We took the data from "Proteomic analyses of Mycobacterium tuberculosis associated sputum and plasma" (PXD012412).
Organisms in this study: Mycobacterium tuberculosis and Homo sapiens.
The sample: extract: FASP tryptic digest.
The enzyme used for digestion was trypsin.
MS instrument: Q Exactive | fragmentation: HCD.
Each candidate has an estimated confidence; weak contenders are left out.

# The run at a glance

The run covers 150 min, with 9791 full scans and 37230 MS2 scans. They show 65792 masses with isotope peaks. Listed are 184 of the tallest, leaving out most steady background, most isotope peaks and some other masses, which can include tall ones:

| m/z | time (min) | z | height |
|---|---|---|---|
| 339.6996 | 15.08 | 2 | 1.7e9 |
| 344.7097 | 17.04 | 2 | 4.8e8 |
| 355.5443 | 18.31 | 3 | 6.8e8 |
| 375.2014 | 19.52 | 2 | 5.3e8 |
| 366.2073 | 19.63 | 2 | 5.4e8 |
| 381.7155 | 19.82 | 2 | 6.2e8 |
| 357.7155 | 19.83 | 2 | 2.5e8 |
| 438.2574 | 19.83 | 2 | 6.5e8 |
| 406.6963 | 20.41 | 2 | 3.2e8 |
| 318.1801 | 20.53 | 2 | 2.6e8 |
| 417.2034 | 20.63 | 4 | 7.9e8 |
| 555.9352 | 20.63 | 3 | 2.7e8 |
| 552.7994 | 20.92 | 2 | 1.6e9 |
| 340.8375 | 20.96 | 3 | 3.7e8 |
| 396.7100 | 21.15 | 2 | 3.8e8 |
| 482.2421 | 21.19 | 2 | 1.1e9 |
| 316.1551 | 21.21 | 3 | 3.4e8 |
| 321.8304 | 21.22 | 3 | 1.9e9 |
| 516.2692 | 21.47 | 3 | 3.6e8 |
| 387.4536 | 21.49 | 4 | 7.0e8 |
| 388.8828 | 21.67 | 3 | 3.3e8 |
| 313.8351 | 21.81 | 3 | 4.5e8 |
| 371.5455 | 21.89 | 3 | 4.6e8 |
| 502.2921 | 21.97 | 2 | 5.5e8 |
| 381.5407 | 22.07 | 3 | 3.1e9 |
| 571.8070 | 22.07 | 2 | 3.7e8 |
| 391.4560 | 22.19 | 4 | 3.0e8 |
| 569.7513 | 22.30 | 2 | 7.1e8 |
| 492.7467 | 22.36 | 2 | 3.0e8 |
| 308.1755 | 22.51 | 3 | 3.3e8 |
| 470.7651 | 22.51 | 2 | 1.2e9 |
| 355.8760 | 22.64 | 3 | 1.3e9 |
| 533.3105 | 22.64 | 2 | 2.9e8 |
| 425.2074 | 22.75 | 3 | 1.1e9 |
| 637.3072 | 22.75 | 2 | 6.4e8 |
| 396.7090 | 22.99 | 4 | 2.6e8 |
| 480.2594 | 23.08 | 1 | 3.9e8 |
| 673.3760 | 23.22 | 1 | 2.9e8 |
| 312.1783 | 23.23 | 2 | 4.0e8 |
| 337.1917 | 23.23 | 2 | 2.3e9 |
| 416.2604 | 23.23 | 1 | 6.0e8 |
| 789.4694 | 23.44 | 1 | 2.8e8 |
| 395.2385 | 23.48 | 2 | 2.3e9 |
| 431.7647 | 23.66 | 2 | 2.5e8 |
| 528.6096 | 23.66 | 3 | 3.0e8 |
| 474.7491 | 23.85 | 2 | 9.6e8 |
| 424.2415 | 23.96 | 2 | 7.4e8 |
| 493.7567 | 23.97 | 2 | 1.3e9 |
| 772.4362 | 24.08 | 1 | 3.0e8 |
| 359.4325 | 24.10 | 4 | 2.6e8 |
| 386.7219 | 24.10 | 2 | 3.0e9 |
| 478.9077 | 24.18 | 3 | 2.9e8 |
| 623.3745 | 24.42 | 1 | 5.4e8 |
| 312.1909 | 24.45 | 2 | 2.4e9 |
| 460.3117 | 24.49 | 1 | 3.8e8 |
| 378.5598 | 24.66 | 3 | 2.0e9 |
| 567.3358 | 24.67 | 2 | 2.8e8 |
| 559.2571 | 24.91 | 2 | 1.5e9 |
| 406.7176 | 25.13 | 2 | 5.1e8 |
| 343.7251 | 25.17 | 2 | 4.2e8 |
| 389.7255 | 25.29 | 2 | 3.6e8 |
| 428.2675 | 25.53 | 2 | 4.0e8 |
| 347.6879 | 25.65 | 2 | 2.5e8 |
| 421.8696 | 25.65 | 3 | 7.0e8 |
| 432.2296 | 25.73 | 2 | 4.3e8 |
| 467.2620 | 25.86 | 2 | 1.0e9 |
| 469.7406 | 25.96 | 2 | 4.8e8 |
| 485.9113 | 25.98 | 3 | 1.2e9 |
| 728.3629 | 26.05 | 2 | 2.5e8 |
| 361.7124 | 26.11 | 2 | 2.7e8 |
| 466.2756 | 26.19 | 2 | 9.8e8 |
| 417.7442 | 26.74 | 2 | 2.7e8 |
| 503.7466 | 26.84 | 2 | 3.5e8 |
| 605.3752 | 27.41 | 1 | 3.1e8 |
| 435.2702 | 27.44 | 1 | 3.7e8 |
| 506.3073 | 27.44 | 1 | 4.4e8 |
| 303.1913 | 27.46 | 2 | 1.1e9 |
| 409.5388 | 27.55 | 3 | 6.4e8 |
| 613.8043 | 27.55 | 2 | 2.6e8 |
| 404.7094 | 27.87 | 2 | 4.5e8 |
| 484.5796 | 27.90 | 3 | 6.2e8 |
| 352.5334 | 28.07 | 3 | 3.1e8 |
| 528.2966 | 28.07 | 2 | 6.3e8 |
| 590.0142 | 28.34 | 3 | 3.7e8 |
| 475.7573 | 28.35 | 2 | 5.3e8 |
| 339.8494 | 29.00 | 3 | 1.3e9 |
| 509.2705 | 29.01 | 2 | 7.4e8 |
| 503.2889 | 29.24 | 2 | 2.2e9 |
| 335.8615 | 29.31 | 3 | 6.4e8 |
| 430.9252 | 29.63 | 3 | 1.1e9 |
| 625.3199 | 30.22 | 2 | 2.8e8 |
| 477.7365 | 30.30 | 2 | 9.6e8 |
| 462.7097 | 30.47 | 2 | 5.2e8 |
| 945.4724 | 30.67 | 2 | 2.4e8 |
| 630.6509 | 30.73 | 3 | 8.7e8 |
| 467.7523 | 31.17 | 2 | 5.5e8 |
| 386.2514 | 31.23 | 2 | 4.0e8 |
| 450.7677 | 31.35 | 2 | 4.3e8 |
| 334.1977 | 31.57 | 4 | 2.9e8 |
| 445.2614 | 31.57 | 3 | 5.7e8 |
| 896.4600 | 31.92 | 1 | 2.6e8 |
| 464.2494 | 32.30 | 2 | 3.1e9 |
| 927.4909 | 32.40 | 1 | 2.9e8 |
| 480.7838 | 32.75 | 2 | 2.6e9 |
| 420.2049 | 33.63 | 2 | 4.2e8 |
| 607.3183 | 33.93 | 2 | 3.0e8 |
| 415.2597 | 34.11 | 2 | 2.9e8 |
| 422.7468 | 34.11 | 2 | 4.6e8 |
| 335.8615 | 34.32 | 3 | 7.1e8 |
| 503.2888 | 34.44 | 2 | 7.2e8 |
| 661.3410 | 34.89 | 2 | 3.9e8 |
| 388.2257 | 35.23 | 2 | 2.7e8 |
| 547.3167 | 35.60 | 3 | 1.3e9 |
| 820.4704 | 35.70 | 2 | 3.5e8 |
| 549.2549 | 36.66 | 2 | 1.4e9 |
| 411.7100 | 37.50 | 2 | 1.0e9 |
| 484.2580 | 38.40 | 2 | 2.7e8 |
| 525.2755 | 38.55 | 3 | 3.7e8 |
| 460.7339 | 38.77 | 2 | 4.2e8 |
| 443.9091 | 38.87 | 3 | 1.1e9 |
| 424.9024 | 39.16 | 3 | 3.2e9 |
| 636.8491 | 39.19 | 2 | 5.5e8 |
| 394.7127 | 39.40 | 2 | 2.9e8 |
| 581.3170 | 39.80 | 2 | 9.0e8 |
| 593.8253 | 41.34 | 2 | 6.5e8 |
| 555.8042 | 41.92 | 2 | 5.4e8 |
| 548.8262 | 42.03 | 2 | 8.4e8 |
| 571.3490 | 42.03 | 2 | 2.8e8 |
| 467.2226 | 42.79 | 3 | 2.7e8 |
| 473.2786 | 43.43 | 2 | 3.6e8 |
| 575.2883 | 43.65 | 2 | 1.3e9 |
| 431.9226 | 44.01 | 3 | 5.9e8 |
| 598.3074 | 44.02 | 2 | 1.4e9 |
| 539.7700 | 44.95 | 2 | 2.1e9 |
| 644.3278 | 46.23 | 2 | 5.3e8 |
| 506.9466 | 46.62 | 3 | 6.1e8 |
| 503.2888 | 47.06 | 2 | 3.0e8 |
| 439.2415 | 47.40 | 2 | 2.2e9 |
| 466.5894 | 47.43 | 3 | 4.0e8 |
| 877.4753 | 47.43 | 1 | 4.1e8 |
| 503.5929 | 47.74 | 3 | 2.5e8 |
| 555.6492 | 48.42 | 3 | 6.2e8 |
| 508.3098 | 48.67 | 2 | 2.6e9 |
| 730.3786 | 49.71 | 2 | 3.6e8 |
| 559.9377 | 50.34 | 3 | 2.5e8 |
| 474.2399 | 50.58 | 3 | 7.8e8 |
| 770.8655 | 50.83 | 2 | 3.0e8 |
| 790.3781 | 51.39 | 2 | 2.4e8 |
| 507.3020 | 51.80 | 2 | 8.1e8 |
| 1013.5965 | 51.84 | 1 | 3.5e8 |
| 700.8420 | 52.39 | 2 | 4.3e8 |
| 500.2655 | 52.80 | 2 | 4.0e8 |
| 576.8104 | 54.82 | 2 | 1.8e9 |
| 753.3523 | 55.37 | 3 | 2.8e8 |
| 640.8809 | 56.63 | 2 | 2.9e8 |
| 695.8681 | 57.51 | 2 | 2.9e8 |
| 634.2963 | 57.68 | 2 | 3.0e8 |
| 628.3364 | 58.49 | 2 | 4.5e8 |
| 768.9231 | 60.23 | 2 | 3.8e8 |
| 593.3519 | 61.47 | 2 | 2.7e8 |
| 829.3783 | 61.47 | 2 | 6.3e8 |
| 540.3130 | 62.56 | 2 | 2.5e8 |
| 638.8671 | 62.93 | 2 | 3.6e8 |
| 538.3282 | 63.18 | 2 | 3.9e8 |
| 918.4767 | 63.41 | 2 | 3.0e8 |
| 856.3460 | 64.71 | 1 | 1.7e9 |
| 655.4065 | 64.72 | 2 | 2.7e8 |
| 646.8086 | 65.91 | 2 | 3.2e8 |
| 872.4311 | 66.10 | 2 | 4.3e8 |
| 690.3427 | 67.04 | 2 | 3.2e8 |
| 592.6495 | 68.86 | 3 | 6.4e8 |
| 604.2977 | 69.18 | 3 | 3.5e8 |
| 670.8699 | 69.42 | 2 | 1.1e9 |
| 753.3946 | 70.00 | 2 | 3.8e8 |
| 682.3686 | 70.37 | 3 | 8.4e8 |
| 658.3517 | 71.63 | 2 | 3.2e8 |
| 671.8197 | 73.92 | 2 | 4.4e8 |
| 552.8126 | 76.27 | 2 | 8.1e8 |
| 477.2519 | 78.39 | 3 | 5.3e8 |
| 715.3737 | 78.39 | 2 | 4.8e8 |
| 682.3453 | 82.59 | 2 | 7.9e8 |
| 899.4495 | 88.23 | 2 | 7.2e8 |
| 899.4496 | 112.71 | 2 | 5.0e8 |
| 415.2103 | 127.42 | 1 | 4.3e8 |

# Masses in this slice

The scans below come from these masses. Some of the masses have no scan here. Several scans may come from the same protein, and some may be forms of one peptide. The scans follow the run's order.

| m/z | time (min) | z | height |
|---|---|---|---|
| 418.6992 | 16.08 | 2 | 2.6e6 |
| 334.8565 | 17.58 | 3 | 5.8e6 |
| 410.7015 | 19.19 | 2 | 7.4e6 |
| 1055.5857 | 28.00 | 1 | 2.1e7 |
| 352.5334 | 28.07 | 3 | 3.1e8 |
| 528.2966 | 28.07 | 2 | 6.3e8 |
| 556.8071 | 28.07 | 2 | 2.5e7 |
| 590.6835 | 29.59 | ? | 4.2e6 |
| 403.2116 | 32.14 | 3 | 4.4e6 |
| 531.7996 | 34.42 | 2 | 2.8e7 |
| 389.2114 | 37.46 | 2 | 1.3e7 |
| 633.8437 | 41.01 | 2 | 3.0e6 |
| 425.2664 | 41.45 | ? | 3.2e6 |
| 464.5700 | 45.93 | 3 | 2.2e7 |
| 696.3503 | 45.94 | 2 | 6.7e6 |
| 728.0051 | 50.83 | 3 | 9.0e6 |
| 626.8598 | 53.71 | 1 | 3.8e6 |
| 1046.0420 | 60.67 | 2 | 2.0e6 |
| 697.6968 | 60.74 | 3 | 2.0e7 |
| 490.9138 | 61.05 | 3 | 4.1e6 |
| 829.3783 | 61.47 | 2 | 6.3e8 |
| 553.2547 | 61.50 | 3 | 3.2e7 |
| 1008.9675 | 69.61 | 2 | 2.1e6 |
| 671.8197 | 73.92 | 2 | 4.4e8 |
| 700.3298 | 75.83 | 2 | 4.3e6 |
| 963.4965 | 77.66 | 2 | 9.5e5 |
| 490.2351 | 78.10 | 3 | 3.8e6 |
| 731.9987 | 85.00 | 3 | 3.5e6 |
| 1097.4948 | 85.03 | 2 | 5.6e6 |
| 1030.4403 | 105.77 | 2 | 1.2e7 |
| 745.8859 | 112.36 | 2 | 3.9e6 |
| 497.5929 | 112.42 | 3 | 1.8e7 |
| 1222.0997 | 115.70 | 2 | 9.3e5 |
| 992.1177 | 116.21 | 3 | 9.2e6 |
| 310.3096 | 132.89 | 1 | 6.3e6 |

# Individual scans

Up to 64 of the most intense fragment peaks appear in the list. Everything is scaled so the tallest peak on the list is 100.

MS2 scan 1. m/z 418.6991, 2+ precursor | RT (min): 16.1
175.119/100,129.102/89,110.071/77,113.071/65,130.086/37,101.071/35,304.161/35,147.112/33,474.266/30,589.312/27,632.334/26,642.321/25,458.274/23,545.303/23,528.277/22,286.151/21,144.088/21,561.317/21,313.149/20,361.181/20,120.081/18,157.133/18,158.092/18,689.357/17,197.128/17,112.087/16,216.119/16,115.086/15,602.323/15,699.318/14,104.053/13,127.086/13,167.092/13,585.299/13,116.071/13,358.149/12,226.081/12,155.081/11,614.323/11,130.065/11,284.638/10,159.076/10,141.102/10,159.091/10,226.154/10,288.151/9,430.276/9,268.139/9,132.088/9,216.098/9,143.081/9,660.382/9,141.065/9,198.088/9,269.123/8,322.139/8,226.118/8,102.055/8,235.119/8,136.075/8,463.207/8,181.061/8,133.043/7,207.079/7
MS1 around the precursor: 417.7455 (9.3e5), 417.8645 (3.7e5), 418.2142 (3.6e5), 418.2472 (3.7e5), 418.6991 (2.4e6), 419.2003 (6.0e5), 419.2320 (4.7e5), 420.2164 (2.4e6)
Top candidate: M[+15.9949]SGQLER - 98%
Labelled peaks: 175.119 y1; 304.161 y2; 545.303 y4; 602.323 y5; 689.357 y6; 158.092 y1-NH3; 286.151 y2-H2O; 528.277 y4-NH3; 585.299 y5-NH3; 207.079 a2; 101.071 Q immonium; 102.055 E immonium; 104.053 M immonium; 112.087 R-NH3 immonium

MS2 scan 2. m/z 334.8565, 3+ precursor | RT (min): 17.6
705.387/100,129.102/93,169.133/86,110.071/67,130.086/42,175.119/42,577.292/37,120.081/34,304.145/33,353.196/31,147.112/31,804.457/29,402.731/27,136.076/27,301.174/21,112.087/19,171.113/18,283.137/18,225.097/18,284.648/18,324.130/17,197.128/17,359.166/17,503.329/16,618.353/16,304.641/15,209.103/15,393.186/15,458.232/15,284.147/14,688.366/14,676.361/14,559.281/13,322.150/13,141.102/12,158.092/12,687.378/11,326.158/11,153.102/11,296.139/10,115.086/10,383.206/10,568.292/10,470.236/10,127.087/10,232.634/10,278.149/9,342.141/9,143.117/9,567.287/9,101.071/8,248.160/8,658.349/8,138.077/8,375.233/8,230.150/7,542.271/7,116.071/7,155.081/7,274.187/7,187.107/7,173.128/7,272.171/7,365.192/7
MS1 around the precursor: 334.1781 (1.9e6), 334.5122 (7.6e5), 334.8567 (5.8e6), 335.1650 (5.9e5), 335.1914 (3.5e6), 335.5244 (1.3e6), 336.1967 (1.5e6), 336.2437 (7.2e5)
Top candidate: TPVSDRVTK - 99%
Labelled peaks: 147.112 y1; 248.160 y2; 503.329 y4; 618.353 y5; 705.387 y6; 353.196 y6++; 804.457 y7; 402.731 y7++; 301.174 y8+++; 129.102 y1-H2O; 130.086 y1-NH3; 230.150 y2-H2O; 116.071 y2-NH3++; 687.378 y6-H2O; 688.366 y6-NH3; 171.113 a2; 359.166 internal-SDR; 458.232 internal-VSDR; 112.087 R-NH3 immonium

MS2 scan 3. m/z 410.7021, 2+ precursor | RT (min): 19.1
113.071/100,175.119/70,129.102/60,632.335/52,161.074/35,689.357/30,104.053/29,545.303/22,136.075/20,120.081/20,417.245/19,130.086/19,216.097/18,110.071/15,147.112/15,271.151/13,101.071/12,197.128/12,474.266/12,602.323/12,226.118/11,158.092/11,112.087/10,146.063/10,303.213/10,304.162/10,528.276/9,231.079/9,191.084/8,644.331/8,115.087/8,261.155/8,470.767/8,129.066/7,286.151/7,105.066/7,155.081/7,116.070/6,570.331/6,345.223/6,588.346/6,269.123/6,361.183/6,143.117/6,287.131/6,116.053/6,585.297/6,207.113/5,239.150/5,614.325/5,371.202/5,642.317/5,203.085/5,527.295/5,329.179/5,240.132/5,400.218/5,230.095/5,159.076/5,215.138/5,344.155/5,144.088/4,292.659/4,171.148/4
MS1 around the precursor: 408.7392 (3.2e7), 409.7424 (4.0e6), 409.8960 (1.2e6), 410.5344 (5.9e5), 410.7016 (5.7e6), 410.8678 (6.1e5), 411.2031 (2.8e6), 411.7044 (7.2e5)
Relative to scan 1, the neutral mass is about 15.99 Da lighter. Shared peaks include scan 1's y1, y2, y4, y5 and y6.
Top candidate: MSGQLER - 99%
Labelled peaks: 175.119 y1; 304.162 y2; 417.245 y3; 545.303 y4; 602.323 y5; 689.357 y6; 158.092 y1-NH3; 286.151 y2-H2O; 287.131 y2-NH3; 400.218 y3-NH3; 527.295 y4-H2O; 528.276 y4-NH3; 585.297 y5-NH3; 292.659 y5-H2O++; 191.084 a2; 101.071 Q immonium; 104.053 M immonium; 112.087 R-NH3 immonium

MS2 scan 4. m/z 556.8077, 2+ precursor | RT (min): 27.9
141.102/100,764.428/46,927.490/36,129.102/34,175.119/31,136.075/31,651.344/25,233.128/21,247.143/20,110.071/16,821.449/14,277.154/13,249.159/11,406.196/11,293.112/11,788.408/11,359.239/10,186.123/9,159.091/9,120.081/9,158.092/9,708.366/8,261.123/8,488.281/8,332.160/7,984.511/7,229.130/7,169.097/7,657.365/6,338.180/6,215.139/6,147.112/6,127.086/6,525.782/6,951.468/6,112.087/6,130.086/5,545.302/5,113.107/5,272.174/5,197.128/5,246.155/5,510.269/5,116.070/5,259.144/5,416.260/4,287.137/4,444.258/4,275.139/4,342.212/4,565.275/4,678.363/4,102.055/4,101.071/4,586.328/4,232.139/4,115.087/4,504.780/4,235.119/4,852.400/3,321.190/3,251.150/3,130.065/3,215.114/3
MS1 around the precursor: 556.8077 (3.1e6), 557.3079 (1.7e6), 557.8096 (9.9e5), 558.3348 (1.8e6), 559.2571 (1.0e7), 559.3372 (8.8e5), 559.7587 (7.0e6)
Top candidate: [+57.0215]-KYLYEIAR - 60%; alternatively K[+57.0215]YLYEIAR - 15%
Labelled peaks (first sequence): 175.119 y1; 246.155 y2; 359.239 y3; 488.281 y4; 651.344 y5; 764.428 y6; 927.490 y7; 186.123 b1; 158.092 y1-NH3; 229.130 y2-NH3; 342.212 y3-NH3; 332.160 b2-NH3; 444.258 b3-H2O; 321.190 a2; 406.196 internal-LYE; 102.055 E immonium; 112.087 R-NH3 immonium; 136.075 Y immonium

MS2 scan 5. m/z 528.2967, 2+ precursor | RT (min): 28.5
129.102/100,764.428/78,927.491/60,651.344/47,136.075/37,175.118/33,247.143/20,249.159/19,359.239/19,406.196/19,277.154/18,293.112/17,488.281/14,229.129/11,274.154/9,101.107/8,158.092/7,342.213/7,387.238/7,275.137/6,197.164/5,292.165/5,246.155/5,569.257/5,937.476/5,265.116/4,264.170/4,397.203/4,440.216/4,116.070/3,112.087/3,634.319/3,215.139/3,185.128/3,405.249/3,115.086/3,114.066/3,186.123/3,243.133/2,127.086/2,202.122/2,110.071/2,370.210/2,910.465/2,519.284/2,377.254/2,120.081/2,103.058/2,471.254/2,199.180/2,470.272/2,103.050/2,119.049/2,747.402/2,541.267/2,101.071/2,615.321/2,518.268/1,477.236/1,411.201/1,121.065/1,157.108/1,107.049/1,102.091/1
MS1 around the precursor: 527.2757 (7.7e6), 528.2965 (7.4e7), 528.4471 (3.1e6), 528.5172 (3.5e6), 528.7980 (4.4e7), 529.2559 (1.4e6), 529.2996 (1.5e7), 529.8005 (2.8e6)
Top candidate: KYLYEIAR - 99%
Labelled peaks: 175.118 y1; 246.155 y2; 359.239 y3; 488.281 y4; 651.344 y5; 764.428 y6; 927.491 y7; 292.165 b2; 405.249 b3; 157.108 y1-H2O; 158.092 y1-NH3; 229.129 y2-NH3; 342.213 y3-NH3; 470.272 y4-H2O; 471.254 y4-NH3; 634.319 y5-NH3; 747.402 y6-NH3; 910.465 y7-NH3; 274.154 b2-H2O; 275.137 b2-NH3; 387.238 b3-H2O; 101.107 a1; 264.170 a2; 377.254 a3; 185.128 internal-IA; 215.139 internal-EI-CO; 243.133 internal-EI; 249.159 internal-YL-CO; 265.116 internal-YE-CO; 277.154 internal-YL; 293.112 internal-YE; 406.196 internal-LYE; 440.216 internal-YLY; 477.236 internal-YEIA; 569.257 internal-YLYE; 112.087 R-NH3 immonium; 136.075 Y immonium

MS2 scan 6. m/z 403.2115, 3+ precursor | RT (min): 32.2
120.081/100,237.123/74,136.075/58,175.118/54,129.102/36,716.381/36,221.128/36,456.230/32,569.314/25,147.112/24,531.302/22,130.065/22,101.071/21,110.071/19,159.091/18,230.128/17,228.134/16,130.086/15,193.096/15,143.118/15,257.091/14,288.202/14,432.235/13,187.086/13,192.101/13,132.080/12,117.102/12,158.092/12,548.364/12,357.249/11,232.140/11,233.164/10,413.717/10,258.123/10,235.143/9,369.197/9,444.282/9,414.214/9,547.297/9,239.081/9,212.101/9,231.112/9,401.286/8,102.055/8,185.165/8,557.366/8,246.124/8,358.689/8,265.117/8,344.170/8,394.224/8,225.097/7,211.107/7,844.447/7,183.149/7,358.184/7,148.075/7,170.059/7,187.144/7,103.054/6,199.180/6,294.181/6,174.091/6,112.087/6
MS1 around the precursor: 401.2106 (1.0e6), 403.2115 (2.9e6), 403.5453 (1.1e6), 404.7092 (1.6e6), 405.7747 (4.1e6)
Top candidate: TYVQFLSHGR - 99%
Labelled peaks: 175.118 y1; 232.140 y2; 369.197 y3; 456.230 y4; 569.314 y5; 716.381 y6; 844.447 y7; 265.117 b2; 158.092 y1-NH3; 413.717 y7-H2O++; 414.214 y7-NH3++; 237.123 a2; 225.097 internal-SH; 228.134 internal-VQ; 101.071 Q immonium; 110.071 H immonium; 112.087 R-NH3 immonium; 120.081 F immonium; 136.075 Y immonium

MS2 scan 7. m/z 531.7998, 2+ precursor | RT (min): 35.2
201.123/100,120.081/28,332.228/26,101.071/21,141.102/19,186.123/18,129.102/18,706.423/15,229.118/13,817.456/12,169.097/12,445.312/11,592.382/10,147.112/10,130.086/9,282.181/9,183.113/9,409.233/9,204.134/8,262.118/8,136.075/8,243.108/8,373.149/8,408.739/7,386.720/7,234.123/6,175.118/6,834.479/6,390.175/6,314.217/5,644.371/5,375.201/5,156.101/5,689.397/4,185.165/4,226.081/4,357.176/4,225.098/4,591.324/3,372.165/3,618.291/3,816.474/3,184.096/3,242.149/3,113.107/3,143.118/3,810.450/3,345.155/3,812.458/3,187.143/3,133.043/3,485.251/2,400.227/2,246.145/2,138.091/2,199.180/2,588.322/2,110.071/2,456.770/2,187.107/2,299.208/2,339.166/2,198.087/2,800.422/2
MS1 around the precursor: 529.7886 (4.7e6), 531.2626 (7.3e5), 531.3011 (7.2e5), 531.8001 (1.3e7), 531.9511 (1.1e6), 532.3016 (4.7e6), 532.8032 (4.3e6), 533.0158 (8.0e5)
Top candidate: no peptide assigned

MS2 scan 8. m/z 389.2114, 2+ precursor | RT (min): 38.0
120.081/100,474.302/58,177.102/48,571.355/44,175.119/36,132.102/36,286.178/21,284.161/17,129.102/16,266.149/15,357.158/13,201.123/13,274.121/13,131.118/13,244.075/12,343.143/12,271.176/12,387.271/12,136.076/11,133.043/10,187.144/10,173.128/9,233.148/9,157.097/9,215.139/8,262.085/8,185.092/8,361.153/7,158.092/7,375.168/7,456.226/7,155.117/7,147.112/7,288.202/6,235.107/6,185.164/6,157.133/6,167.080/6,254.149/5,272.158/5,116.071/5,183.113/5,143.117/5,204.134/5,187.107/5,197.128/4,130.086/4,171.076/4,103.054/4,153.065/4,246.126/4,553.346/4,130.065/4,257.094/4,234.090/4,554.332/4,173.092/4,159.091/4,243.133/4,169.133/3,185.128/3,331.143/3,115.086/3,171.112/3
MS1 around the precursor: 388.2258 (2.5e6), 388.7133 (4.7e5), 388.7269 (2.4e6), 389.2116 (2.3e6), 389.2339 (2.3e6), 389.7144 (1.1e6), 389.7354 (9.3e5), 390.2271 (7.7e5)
Top candidate: LC[+57.0215]TVATL - 90%
Labelled peaks: 132.102 y1; 233.148 y2; 274.121 b2; 375.168 b3; 215.139 y2-H2O; 286.178 y3-H2O; 357.158 b3-H2O; 456.226 b4-H2O; 246.126 a2; 133.043 C(cam) immonium

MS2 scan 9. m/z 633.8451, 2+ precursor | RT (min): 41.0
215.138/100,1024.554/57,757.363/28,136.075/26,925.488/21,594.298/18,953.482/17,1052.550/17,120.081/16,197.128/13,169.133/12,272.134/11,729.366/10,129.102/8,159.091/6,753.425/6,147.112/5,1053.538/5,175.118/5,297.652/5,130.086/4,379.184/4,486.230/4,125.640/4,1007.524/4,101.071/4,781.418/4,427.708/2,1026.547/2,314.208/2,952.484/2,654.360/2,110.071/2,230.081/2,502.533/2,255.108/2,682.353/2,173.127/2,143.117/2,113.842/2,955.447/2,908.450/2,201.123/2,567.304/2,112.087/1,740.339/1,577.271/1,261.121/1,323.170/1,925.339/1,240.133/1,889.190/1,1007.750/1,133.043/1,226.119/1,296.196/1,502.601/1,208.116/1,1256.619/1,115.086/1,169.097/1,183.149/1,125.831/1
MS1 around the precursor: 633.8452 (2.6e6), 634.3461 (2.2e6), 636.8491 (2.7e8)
Top candidate: RDPPQYPVVPV - 99%
Labelled peaks: 215.138 y2; 314.208 y3; 272.134 b2; 594.298 b5; 297.652 b5++; 757.363 b6; 379.184 b6++; 427.708 b7++; 953.482 b8; 1052.550 b9; 197.128 y2-H2O; 296.196 y3-H2O; 255.108 b2-NH3; 577.271 b5-NH3; 740.339 b6-NH3; 729.366 a6; 925.488 a8; 1024.554 a9; 226.119 internal-PQ; 261.121 internal-YP; 323.170 internal-PPQ; 486.230 internal-PPQY; 682.353 internal-PPQYPV; 101.071 Q immonium; 112.087 R-NH3 immonium; 136.075 Y immonium

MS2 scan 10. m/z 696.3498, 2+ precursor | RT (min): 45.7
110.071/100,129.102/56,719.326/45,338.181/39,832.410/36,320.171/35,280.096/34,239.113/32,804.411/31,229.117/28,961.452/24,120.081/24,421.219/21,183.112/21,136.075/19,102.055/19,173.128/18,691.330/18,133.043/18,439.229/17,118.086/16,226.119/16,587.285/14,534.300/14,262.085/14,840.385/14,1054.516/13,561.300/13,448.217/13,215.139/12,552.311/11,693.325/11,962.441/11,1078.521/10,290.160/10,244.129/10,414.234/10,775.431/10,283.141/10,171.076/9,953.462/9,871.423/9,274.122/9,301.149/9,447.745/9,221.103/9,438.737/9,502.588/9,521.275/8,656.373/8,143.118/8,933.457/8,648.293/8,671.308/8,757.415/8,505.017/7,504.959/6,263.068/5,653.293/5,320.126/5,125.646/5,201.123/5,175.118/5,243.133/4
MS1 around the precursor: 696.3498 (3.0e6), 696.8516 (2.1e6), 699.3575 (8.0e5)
Top candidate: SLHTLFGDKLC[+57.0215]T - 99%
Labelled peaks: 280.096 y2; 521.275 y4; 693.325 y6; 840.385 y7; 953.462 y8; 1054.516 y9; 201.123 b2; 338.181 b3; 439.229 b4; 552.311 b5; 871.423 b8; 102.055 y1-H2O; 262.085 y2-H2O; 587.285 y10-H2O++; 183.112 b2-H2O; 320.171 b3-H2O; 421.219 b4-H2O; 534.300 b5-H2O; 173.128 a2; 215.139 internal-TL; 221.103 internal-HT-H2O; 239.113 internal-HT; 244.129 internal-DK; 274.122 internal-LC[+57.0215]; 301.149 internal-GDK; 320.126 internal-FGD; 414.234 internal-GDKL; 448.217 internal-FGDK; 110.071 H immonium; 120.081 F immonium; 133.043 C(cam) immonium

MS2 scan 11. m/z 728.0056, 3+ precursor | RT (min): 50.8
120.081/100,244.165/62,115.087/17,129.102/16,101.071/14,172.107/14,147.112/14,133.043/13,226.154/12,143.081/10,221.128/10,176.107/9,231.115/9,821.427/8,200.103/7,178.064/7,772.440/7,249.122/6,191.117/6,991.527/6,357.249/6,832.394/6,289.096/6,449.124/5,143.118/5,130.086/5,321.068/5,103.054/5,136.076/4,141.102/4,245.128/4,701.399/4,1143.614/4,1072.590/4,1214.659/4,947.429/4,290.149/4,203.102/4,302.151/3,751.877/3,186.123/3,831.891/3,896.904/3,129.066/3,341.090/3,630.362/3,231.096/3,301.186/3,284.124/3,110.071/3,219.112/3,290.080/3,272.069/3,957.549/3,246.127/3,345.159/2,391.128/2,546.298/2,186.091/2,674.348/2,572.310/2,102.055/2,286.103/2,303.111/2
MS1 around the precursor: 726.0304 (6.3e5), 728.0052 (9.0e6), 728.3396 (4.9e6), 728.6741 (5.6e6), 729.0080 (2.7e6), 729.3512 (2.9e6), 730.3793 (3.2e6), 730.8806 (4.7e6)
Top candidate: AAFTEC[+57.0215]C[+57.0215]QAADK[+57.0215]AAC[+57.0215]LLPK - 85%
Labelled peaks: 147.112 y1; 244.165 y2; 357.249 y3; 630.362 y5; 701.399 y6; 772.440 y7; 957.549 y8; 1072.590 y9; 1143.614 y10; 572.310 y10++; 1214.659 y11; 751.877 y13++; 831.891 y14++; 143.081 b2; 290.149 b3; 129.102 y1-H2O; 130.086 y1-NH3; 226.154 y2-H2O; 115.087 a2; 172.107 internal-QA-CO; 191.117 internal-AF-CO; 200.103 internal-QA; 203.102 internal-TE-CO; 219.112 internal-AF; 221.128 internal-FT-CO; 231.096 internal-TE; 249.122 internal-FT; 272.069 internal-EC[+57.0215]-H2O; 289.096 internal-C[+57.0215]Q; 290.080 internal-EC[+57.0215]; 303.111 internal-AAC[+57.0215]; 321.068 internal-C[+57.0215]C[+57.0215]; 345.159 internal-AC[+57.0215]L; 391.128 internal-TEC[+57.0215]; 449.124 internal-C[+57.0215]C[+57.0215]Q; 101.071 Q immonium; 102.055 E immonium; 120.081 F immonium; 133.043 C(cam) immonium; 832.394 y14++ iso1

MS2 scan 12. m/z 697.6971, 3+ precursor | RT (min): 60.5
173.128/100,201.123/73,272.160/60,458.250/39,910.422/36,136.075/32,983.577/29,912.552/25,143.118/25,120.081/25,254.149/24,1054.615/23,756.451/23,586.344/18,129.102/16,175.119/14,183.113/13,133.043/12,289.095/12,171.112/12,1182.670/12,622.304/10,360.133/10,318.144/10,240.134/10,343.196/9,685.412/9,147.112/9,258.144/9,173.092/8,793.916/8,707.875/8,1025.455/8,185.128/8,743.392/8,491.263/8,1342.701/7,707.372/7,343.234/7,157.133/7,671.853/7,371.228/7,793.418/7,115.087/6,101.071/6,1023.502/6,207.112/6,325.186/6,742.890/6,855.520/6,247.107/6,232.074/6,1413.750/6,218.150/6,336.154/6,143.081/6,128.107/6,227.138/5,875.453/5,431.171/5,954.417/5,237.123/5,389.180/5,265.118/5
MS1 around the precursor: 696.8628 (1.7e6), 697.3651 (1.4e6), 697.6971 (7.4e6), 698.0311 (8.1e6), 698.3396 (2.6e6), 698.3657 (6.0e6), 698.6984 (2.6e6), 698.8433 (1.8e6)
Top candidate: SLAAYTAAC[+57.0215]QAAGVAVKPWR - 99%
Labelled peaks: 175.119 y1; 458.250 y3; 586.344 y4; 685.412 y5; 756.451 y6; 855.520 y7; 983.577 y9; 1054.615 y10; 1182.670 y11; 1342.701 y12; 671.853 y12++; 1413.750 y13; 707.372 y13++; 742.890 y14++; 793.418 y15++; 201.123 b2; 272.160 b3; 343.196 b4; 183.113 b2-H2O; 254.149 b3-H2O; 325.186 b4-H2O; 173.128 a2; 115.087 internal-AA-CO; 143.081 internal-AA; 143.118 internal-VA-CO; 157.133 internal-LA-CO; 171.112 internal-VA; 173.092 internal-TA; 185.128 internal-LA; 232.074 internal-AC[+57.0215]; 237.123 internal-YT-CO; 247.107 internal-YT-H2O; 265.118 internal-YT; 289.095 internal-C[+57.0215]Q; 318.144 internal-AYT-H2O; 336.154 internal-AYT; 360.133 internal-AC[+57.0215]Q; 431.171 internal-AAC[+57.0215]Q; 101.071 Q immonium; 133.043 C(cam) immonium; 136.075 Y immonium; 707.875 y13++ iso1; 743.392 y14++ iso1; 793.916 y15++ iso1

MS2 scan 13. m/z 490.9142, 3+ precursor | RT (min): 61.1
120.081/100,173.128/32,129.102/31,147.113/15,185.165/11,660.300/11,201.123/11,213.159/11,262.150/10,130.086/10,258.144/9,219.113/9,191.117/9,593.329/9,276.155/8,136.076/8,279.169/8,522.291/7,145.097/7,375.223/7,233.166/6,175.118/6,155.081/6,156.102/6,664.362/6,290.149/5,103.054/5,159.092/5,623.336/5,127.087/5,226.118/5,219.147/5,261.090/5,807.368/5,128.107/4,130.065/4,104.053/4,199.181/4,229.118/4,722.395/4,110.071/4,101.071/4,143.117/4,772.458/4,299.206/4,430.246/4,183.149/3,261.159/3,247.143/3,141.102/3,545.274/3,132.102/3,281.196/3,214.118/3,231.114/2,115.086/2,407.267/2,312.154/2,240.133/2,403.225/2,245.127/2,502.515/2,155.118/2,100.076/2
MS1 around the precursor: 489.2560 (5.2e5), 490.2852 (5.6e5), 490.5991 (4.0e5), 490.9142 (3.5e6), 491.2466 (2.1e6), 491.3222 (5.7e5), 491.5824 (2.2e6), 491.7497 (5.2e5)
Top candidate: KAVMDDFAAFVEK - 99%
Labelled peaks: 147.113 y1; 276.155 y2; 375.223 y3; 522.291 y4; 593.329 y5; 664.362 y6; 299.206 b3; 430.246 b4; 545.274 b5; 660.300 b6; 807.368 b7; 129.102 y1-H2O; 130.086 y1-NH3; 258.144 y2-H2O; 281.196 b3-H2O; 141.102 b3-H2O++; 191.117 internal-FA-CO; 201.123 internal-VE-CO; 219.113 internal-FA; 219.147 internal-FV-CO; 229.118 internal-VE; 231.114 internal-VM; 247.143 internal-FV; 290.149 internal-FAA; 104.053 M immonium; 120.081 F immonium

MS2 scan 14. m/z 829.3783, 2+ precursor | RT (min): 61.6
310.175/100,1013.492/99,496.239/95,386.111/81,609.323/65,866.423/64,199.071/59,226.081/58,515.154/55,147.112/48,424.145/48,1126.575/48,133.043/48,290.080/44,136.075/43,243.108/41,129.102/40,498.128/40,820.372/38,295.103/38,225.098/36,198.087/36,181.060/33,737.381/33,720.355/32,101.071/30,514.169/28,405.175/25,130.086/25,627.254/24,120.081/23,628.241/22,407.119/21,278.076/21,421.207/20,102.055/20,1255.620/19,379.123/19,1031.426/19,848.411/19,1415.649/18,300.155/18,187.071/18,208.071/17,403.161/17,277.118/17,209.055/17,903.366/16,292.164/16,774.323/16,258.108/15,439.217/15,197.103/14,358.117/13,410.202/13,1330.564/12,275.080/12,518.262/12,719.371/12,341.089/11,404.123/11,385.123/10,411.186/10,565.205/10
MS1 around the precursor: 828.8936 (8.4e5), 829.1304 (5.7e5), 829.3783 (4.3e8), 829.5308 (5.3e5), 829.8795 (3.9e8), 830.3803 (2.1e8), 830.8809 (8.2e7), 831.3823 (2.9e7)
Top candidate: QNC[+57.0215]ELFEQLGEYK - 99%
Labelled peaks: 147.112 y1; 310.175 y2; 439.217 y3; 496.239 y4; 609.323 y5; 737.381 y6; 866.423 y7; 1013.492 y8; 1126.575 y9; 1255.620 y10; 1415.649 y11; 243.108 b2; 129.102 y1-H2O; 130.086 y1-NH3; 292.164 y2-H2O; 421.207 y3-H2O; 719.371 y6-H2O; 720.355 y6-NH3; 848.411 y7-H2O; 225.098 b2-H2O; 226.081 b2-NH3; 386.111 b3-NH3; 514.169 b4-H2O; 515.154 b4-NH3; 627.254 b5-H2O; 628.241 b5-NH3; 774.323 b6-H2O; 903.366 b7-H2O; 1031.426 b8-H2O; 1330.564 b11-H2O; 101.071 a1; 820.372 p-H2O++; 187.071 internal-GE; 258.108 internal-EQ; 275.080 internal-NC[+57.0215]; 277.118 internal-FE; 290.080 internal-C[+57.0215]E; 300.155 internal-LGE; 403.161 internal-C[+57.0215]EL; 404.123 internal-NC[+57.0215]E; 405.175 internal-FEQ; 518.262 internal-LFEQ; 102.055 E immonium; 120.081 F immonium; 133.043 C(cam) immonium; 136.075 Y immonium

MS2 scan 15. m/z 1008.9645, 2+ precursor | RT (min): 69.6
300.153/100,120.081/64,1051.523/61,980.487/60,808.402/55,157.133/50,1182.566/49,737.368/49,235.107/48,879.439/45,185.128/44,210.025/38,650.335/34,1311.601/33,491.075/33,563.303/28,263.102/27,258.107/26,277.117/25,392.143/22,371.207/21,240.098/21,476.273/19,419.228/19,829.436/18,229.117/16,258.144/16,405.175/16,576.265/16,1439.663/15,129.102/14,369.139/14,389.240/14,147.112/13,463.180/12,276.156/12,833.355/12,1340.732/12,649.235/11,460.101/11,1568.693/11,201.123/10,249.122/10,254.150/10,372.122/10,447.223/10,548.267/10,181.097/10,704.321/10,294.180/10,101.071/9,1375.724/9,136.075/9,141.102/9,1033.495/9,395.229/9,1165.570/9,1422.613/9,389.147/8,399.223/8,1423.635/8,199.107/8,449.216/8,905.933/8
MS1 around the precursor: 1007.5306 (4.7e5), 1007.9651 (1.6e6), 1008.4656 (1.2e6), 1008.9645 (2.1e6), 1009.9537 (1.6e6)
Top candidate: ALDFENEM[+15.9949]ATAASSSSLEK - 90%
Labelled peaks: 147.112 y1; 276.156 y2; 389.240 y3; 476.273 y4; 563.303 y5; 650.335 y6; 737.368 y7; 808.402 y8; 879.439 y9; 980.487 y10; 1051.523 y11; 185.128 b2; 300.153 b3; 447.223 b4; 576.265 b5; 129.102 y1-H2O; 258.144 y2-H2O; 1423.635 y14-H2O; 157.133 a2; 419.228 a4; 548.267 a5; 201.123 internal-SL; 229.117 internal-LD; 235.107 internal-DF-CO; 249.122 internal-FE-CO; 263.102 internal-DF; 277.117 internal-FE; 392.143 internal-DFE; 120.081 F immonium

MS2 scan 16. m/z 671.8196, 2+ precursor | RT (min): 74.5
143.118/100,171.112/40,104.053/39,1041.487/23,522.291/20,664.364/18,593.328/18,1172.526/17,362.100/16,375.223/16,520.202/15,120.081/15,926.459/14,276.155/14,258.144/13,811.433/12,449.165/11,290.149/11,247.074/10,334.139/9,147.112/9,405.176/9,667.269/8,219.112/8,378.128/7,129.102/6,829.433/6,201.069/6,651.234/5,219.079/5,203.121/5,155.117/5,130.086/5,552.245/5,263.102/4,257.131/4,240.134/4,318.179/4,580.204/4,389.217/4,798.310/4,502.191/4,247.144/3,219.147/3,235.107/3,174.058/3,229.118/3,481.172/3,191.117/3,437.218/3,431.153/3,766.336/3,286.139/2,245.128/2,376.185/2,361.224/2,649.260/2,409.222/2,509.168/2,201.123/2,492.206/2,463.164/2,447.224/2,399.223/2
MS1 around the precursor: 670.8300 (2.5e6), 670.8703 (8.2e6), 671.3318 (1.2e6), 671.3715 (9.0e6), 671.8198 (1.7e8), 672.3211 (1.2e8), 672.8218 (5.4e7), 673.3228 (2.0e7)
Compared with scan 13, the neutral mass is about 128.10 Da lighter. Shared peaks include scan 13's y1, y2, y3, y4, y5 and y6. Shifted by that mass: scan 13's b3 to 171.112 (b2 here).
Top candidate: AVMDDFAAFVEK - 99%
Labelled peaks: 147.112 y1; 276.155 y2; 375.223 y3; 522.291 y4; 593.328 y5; 664.364 y6; 811.433 y7; 926.459 y8; 1041.487 y9; 1172.526 y10; 171.112 b2; 129.102 y1-H2O; 130.086 y1-NH3; 258.144 y2-H2O; 143.118 a2; 191.117 internal-FA-CO; 201.123 internal-VE-CO; 219.079 internal-MD-CO; 219.112 internal-FA; 219.147 internal-FV-CO; 229.118 internal-VE; 235.107 internal-DF-CO; 247.074 internal-MD; 247.144 internal-FV; 263.102 internal-DF; 290.149 internal-FAA; 318.179 internal-AFV; 334.139 internal-DFA; 362.100 internal-MDD; 376.185 internal-FVE; 378.128 internal-DDF; 389.217 internal-AAFV; 405.176 internal-DFAA; 437.218 internal-FAAF; 447.224 internal-AFVE; 449.165 internal-DDFA; 509.168 internal-MDDF; 104.053 M immonium; 120.081 F immonium

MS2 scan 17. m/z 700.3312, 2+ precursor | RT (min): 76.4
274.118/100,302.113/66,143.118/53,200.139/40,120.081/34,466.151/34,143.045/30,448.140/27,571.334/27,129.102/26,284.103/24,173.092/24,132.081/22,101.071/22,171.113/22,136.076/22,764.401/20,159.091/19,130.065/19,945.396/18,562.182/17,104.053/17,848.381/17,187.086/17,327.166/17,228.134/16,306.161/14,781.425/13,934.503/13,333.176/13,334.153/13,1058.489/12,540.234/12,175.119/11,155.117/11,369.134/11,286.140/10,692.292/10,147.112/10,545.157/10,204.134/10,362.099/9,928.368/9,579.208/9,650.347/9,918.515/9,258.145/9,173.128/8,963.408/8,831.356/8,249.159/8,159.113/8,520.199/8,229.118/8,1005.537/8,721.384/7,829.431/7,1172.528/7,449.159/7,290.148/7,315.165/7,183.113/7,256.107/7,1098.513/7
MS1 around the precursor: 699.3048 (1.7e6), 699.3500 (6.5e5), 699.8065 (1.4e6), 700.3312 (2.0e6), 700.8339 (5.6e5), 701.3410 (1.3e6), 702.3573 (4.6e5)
Relative to scan 16, the neutral mass is about 57.02 Da heavier. Shared peaks include that scan's b2 and y1. Moved by the same mass: scan 16's y2 to 333.176, y5 to 650.347, y6 to 721.384, y9 to 1098.513.
Top candidate: AVMDDFAAFVE[+57.0215]K - 75%
Labelled peaks: 147.112 y1; 333.176 y2; 650.347 y5; 721.384 y6; 1098.513 y9; 171.113 b2; 129.102 y1-H2O; 315.165 y2-H2O; 143.118 a2; 104.053 M immonium; 120.081 F immonium

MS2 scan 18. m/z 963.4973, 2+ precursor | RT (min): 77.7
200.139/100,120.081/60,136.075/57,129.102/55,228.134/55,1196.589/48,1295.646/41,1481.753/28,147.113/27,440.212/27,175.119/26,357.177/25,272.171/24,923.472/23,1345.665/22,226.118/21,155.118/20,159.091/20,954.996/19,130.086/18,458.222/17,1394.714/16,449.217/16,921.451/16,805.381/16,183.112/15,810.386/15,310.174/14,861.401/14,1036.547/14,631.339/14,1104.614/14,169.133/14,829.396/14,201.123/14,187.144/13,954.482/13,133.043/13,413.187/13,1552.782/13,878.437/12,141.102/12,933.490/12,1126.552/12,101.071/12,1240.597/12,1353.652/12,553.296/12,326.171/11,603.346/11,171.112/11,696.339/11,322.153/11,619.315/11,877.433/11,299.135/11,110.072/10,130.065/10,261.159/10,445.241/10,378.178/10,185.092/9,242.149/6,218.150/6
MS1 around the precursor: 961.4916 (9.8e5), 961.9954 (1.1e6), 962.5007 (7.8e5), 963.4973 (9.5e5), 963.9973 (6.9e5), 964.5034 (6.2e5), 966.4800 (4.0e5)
Top candidate: KSGTASVVC[+57.0215]LLNNFYPR - 99%
Labelled peaks: 175.119 y1; 272.171 y2; 696.339 y5; 810.386 y6; 923.472 y7; 1036.547 y8; 1196.589 y9; 1295.646 y10; 1394.714 y11; 1481.753 y12; 1552.782 y13; 445.241 b5; 631.339 b7; 357.177 b4-NH3; 603.346 a7; 954.482 p-H2O++; 954.996 p-NH3++; 120.081 F immonium; 133.043 C(cam) immonium; 136.075 Y immonium

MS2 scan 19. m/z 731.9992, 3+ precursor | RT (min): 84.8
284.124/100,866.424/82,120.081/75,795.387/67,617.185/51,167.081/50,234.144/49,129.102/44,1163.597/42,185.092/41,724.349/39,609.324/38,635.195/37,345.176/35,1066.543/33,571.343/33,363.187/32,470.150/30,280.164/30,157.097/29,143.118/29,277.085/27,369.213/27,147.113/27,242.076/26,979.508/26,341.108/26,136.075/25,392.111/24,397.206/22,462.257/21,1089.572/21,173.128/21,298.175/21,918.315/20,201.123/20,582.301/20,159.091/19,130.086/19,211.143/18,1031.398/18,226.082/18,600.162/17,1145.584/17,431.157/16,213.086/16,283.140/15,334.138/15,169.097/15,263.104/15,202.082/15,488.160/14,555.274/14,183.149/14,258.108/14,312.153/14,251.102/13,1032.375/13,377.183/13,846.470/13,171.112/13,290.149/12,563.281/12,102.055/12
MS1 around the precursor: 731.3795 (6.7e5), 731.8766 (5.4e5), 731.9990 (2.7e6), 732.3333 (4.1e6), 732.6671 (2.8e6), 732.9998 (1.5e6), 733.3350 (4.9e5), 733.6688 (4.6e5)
Top candidate: ENDEM[+15.9949]PADLPSLAADFVESK - 99%
Labelled peaks: 147.113 y1; 234.144 y2; 363.187 y3; 462.257 y4; 609.324 y5; 724.349 y6; 795.387 y7; 866.424 y8; 979.508 y9; 1066.543 y10; 1163.597 y11; 582.301 y11++; 488.160 b4; 635.195 b5; 918.315 b8; 1031.398 b9; 129.102 y1-H2O; 130.086 y1-NH3; 345.176 y3-H2O; 1145.584 y11-H2O; 226.082 b2-H2O; 341.108 b3-H2O; 470.150 b4-H2O; 617.185 b5-H2O; 102.055 a1; 157.097 internal-PS-CO; 167.081 internal-PS-H2O; 169.097 internal-PA; 173.128 internal-SL-CO; 183.149 internal-LP-CO; 185.092 internal-PS; 201.123 internal-SL; 211.143 internal-LP; 258.108 internal-AAD; 263.104 internal-DF; 277.085 internal-EM[+15.9949]; 280.164 internal-LPS-H2O; 284.124 internal-PAD; 298.175 internal-LPS; 334.138 internal-ADF; 369.213 internal-PSLA; 392.111 internal-DEM[+15.9949]; 397.206 internal-PADL; 431.157 internal-M[+15.9949]PAD; 555.274 internal-PSLAAD; 120.081 F immonium

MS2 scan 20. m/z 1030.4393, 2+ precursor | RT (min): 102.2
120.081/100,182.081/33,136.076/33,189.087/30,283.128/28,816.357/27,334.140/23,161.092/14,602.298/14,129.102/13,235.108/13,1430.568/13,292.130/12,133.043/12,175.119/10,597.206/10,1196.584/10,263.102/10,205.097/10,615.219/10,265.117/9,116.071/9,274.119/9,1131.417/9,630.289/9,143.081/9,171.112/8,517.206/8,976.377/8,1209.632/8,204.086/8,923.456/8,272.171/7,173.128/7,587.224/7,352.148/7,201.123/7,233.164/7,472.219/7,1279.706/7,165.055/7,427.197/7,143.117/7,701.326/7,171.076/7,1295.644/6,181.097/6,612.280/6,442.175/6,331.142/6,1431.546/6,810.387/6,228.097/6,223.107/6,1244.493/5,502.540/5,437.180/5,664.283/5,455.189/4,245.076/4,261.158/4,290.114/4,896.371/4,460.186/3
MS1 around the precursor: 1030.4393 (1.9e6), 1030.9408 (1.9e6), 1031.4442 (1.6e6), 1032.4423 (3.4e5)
Top candidate: no peptide assigned

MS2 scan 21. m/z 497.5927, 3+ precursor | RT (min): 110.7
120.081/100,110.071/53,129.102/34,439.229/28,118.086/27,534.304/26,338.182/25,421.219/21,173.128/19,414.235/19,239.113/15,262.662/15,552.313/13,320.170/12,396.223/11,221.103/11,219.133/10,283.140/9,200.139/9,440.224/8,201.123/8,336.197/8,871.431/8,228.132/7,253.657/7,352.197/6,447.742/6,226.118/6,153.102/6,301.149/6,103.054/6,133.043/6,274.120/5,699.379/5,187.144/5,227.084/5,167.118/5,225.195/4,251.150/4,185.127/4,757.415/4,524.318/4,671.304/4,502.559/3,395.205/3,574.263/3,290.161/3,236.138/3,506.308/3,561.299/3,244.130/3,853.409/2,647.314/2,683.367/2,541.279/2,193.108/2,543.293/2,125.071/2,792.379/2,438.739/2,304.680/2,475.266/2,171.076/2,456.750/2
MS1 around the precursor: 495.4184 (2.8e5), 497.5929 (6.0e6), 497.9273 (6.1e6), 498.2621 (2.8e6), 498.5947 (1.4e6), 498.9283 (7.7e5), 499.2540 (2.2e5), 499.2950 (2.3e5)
Compared with scan 10, the neutral mass is about 99.07 Da heavier. Recurring here: scan 10's b2, b3, b4, b5 and b8.
Top candidate: SLHTLFGDKLC[+57.0215]TV - 99%
Labelled peaks: 118.086 y1; 219.133 y2; 201.123 b2; 338.182 b3; 439.229 b4; 552.313 b5; 699.379 b6; 871.431 b8; 320.170 b3-H2O; 421.219 b4-H2O; 534.304 b5-H2O; 173.128 a2; 524.318 a5; 221.103 internal-HT-H2O; 239.113 internal-HT; 244.130 internal-DK; 251.150 internal-LH; 274.120 internal-LC[+57.0215]; 301.149 internal-GDK; 352.197 internal-LHT; 414.235 internal-GDKL; 110.071 H immonium; 120.081 F immonium; 133.043 C(cam) immonium

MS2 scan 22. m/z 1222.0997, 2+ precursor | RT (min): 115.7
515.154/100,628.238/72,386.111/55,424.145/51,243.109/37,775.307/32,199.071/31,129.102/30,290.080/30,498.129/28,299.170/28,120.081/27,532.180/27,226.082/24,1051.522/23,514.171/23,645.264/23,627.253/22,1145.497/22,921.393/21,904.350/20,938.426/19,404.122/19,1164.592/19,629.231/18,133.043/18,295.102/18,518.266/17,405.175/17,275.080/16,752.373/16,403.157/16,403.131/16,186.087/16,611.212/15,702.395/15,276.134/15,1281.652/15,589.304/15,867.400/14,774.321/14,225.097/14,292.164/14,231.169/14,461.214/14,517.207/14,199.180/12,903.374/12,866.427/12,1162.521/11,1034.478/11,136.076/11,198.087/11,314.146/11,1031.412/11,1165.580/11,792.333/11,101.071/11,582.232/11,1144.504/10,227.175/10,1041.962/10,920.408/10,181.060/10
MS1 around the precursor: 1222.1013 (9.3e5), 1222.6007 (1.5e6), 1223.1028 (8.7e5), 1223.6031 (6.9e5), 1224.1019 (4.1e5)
Top candidate: QNC[+57.0215]ELFEQLGEYKFQNALLV - 90%
Labelled peaks: 231.169 y2; 243.109 b2; 532.180 b4; 645.264 b5; 792.333 b6; 1162.521 b9; 225.097 b2-H2O; 226.082 b2-NH3; 386.111 b3-NH3; 514.171 b4-H2O; 515.154 b4-NH3; 627.253 b5-H2O; 628.238 b5-NH3; 774.321 b6-H2O; 775.307 b6-NH3; 904.350 b7-NH3; 1144.504 b9-H2O; 1145.497 b9-NH3; 1041.962 b17-NH3++; 101.071 a1; 186.087 internal-NA; 199.180 internal-LL-CO; 227.175 internal-LL; 275.080 internal-NC[+57.0215]; 276.134 internal-FQ; 290.080 internal-C[+57.0215]E; 292.164 internal-YK; 299.170 internal-QLG; 314.146 internal-QNA; 404.122 internal-NC[+57.0215]E; 405.175 internal-FEQ; 461.214 internal-FQNA; 517.207 internal-NC[+57.0215]EL; 120.081 F immonium; 133.043 C(cam) immonium; 136.076 Y immonium

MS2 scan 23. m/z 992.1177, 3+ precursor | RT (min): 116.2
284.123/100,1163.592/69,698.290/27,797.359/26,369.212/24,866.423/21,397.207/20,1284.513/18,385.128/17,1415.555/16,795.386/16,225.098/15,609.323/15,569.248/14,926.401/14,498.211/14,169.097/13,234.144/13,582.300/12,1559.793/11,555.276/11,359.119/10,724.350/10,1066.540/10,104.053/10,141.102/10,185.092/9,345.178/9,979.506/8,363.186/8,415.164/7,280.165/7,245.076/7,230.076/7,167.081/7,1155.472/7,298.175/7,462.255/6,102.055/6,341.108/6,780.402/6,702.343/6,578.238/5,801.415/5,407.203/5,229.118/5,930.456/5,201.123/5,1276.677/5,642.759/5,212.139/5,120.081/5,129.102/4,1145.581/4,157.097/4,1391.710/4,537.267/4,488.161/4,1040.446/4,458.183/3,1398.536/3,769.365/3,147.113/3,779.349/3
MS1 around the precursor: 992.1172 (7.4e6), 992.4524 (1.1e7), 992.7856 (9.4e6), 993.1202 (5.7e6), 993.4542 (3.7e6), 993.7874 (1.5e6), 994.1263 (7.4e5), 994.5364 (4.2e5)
Relative to scan 19, this peptide measures about 780.36 Da heavier. The peaks in common include scan 19's y5, y6, y7, y8, y9, y10, y11 and y11++. Shifted by that mass: that scan's b5 to 1415.555 (b12 here).
Top candidate: SHC[+57.0215]IAEVENDEMPADLPSLAADFVESK - 99%
Labelled peaks: 147.113 y1; 234.144 y2; 363.186 y3; 462.255 y4; 609.323 y5; 724.350 y6; 795.386 y7; 866.423 y8; 979.506 y9; 1066.540 y10; 1163.592 y11; 582.300 y11++; 1276.677 y12; 1391.710 y13; 1559.793 y15; 780.402 y15++; 225.098 b2; 385.128 b3; 498.211 b4; 569.248 b5; 698.290 b6; 797.359 b7; 926.401 b8; 1040.446 b9; 1155.472 b10; 578.238 b10++; 1284.513 b11; 642.759 b11++; 1415.555 b12; 129.102 y1-H2O; 345.178 y3-H2O; 1145.581 y11-H2O; 779.349 b7-H2O; 1398.536 b12-NH3; 769.365 a7; 141.102 internal-PA-CO; 157.097 internal-PS-CO; 167.081 internal-PS-H2O; 169.097 internal-PA; 185.092 internal-PS; 201.123 internal-SL; 229.118 internal-EV; 230.076 internal-ND; 245.076 internal-DE; 280.165 internal-LPS-H2O; 284.123 internal-PAD; 298.175 internal-LPS; 341.108 internal-END-H2O; 359.119 internal-END; 369.212 internal-PSLA; 397.207 internal-PADL; 415.164 internal-MPAD; 488.161 internal-ENDE; 555.276 internal-PSLAAD; 102.055 E immonium; 104.053 M immonium; 120.081 F immonium

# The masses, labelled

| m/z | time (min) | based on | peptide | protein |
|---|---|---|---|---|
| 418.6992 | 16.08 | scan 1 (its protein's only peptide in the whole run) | M[+15.9949]SGQLER | TMEM120B (rests on one peptide) |
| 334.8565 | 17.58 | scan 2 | TPVSDRVTK | ALB |
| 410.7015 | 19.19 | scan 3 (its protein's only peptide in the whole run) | MSGQLER | TMEM120B (rests on one peptide) |
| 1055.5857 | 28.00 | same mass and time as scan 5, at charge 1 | KYLYEIAR | ALB |
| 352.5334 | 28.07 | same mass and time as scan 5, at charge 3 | KYLYEIAR | ALB |
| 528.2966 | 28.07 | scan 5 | KYLYEIAR | ALB |
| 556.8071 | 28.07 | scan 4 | [+57.0215]-KYLYEIAR (uncertain) | ALB, if the peptide is right |
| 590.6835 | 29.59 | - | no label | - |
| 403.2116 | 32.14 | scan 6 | TYVQFLSHGR | MYADM |
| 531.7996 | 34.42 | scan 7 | no label | - |
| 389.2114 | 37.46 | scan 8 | LC[+57.0215]TVATL | ALB |
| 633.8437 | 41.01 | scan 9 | RDPPQYPVVPV | RNASE2 |
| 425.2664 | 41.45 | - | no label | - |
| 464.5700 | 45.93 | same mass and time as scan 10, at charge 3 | SLHTLFGDKLC[+57.0215]T | ALB |
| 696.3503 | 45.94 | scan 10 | SLHTLFGDKLC[+57.0215]T | ALB |
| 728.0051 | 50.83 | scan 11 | AAFTEC[+57.0215]C[+57.0215]QAADK[+57.0215]AAC[+57.0215]LLPK | ALB |
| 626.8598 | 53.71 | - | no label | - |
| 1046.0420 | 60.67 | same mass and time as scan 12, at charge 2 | SLAAYTAAC[+57.0215]QAAGVAVKPWR | FCGBP |
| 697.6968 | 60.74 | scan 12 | SLAAYTAAC[+57.0215]QAAGVAVKPWR | FCGBP |
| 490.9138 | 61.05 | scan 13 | KAVMDDFAAFVEK | ALB |
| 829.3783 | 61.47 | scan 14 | QNC[+57.0215]ELFEQLGEYK | ALB |
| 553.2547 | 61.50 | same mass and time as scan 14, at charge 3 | QNC[+57.0215]ELFEQLGEYK | ALB |
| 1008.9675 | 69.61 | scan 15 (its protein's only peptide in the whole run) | ALDFENEM[+15.9949]ATAASSSSLEK | ACTA2 (or a close relative) (rests on one peptide) |
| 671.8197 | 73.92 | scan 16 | AVMDDFAAFVEK | ALB |
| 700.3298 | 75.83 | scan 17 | AVMDDFAAFVE[+57.0215]K (uncertain) | ALB, if the peptide is right |
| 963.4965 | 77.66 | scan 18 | KSGTASVVC[+57.0215]LLNNFYPR | Immunoglobulin kappa light chain (P0DOX7) (or a close relative) |
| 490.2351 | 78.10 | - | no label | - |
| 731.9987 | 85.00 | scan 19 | ENDEM[+15.9949]PADLPSLAADFVESK | ALB |
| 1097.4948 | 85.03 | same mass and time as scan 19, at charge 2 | ENDEM[+15.9949]PADLPSLAADFVESK | ALB |
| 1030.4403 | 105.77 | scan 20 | no label | - |
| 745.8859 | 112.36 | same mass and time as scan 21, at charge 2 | SLHTLFGDKLC[+57.0215]TV | ALB |
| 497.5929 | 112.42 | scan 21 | SLHTLFGDKLC[+57.0215]TV | ALB |
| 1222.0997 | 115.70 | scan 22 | QNC[+57.0215]ELFEQLGEYKFQNALLV | ALB |
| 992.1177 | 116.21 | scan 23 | SHC[+57.0215]IAEVENDEMPADLPSLAADFVESK | ALB |
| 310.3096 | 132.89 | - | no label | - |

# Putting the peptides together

- Scans 2, 5, 8, 10, 11, 13, 14, 16, 19, 21, 22 and 23: 12 peptides of Albumin (ALB, P02768). These scans cover residues 89-104, 161-168, 187-205, 311-337, 414-433, 491-499 and 569-581 of its 609 residues. Scans 4 and 17 may belong here too.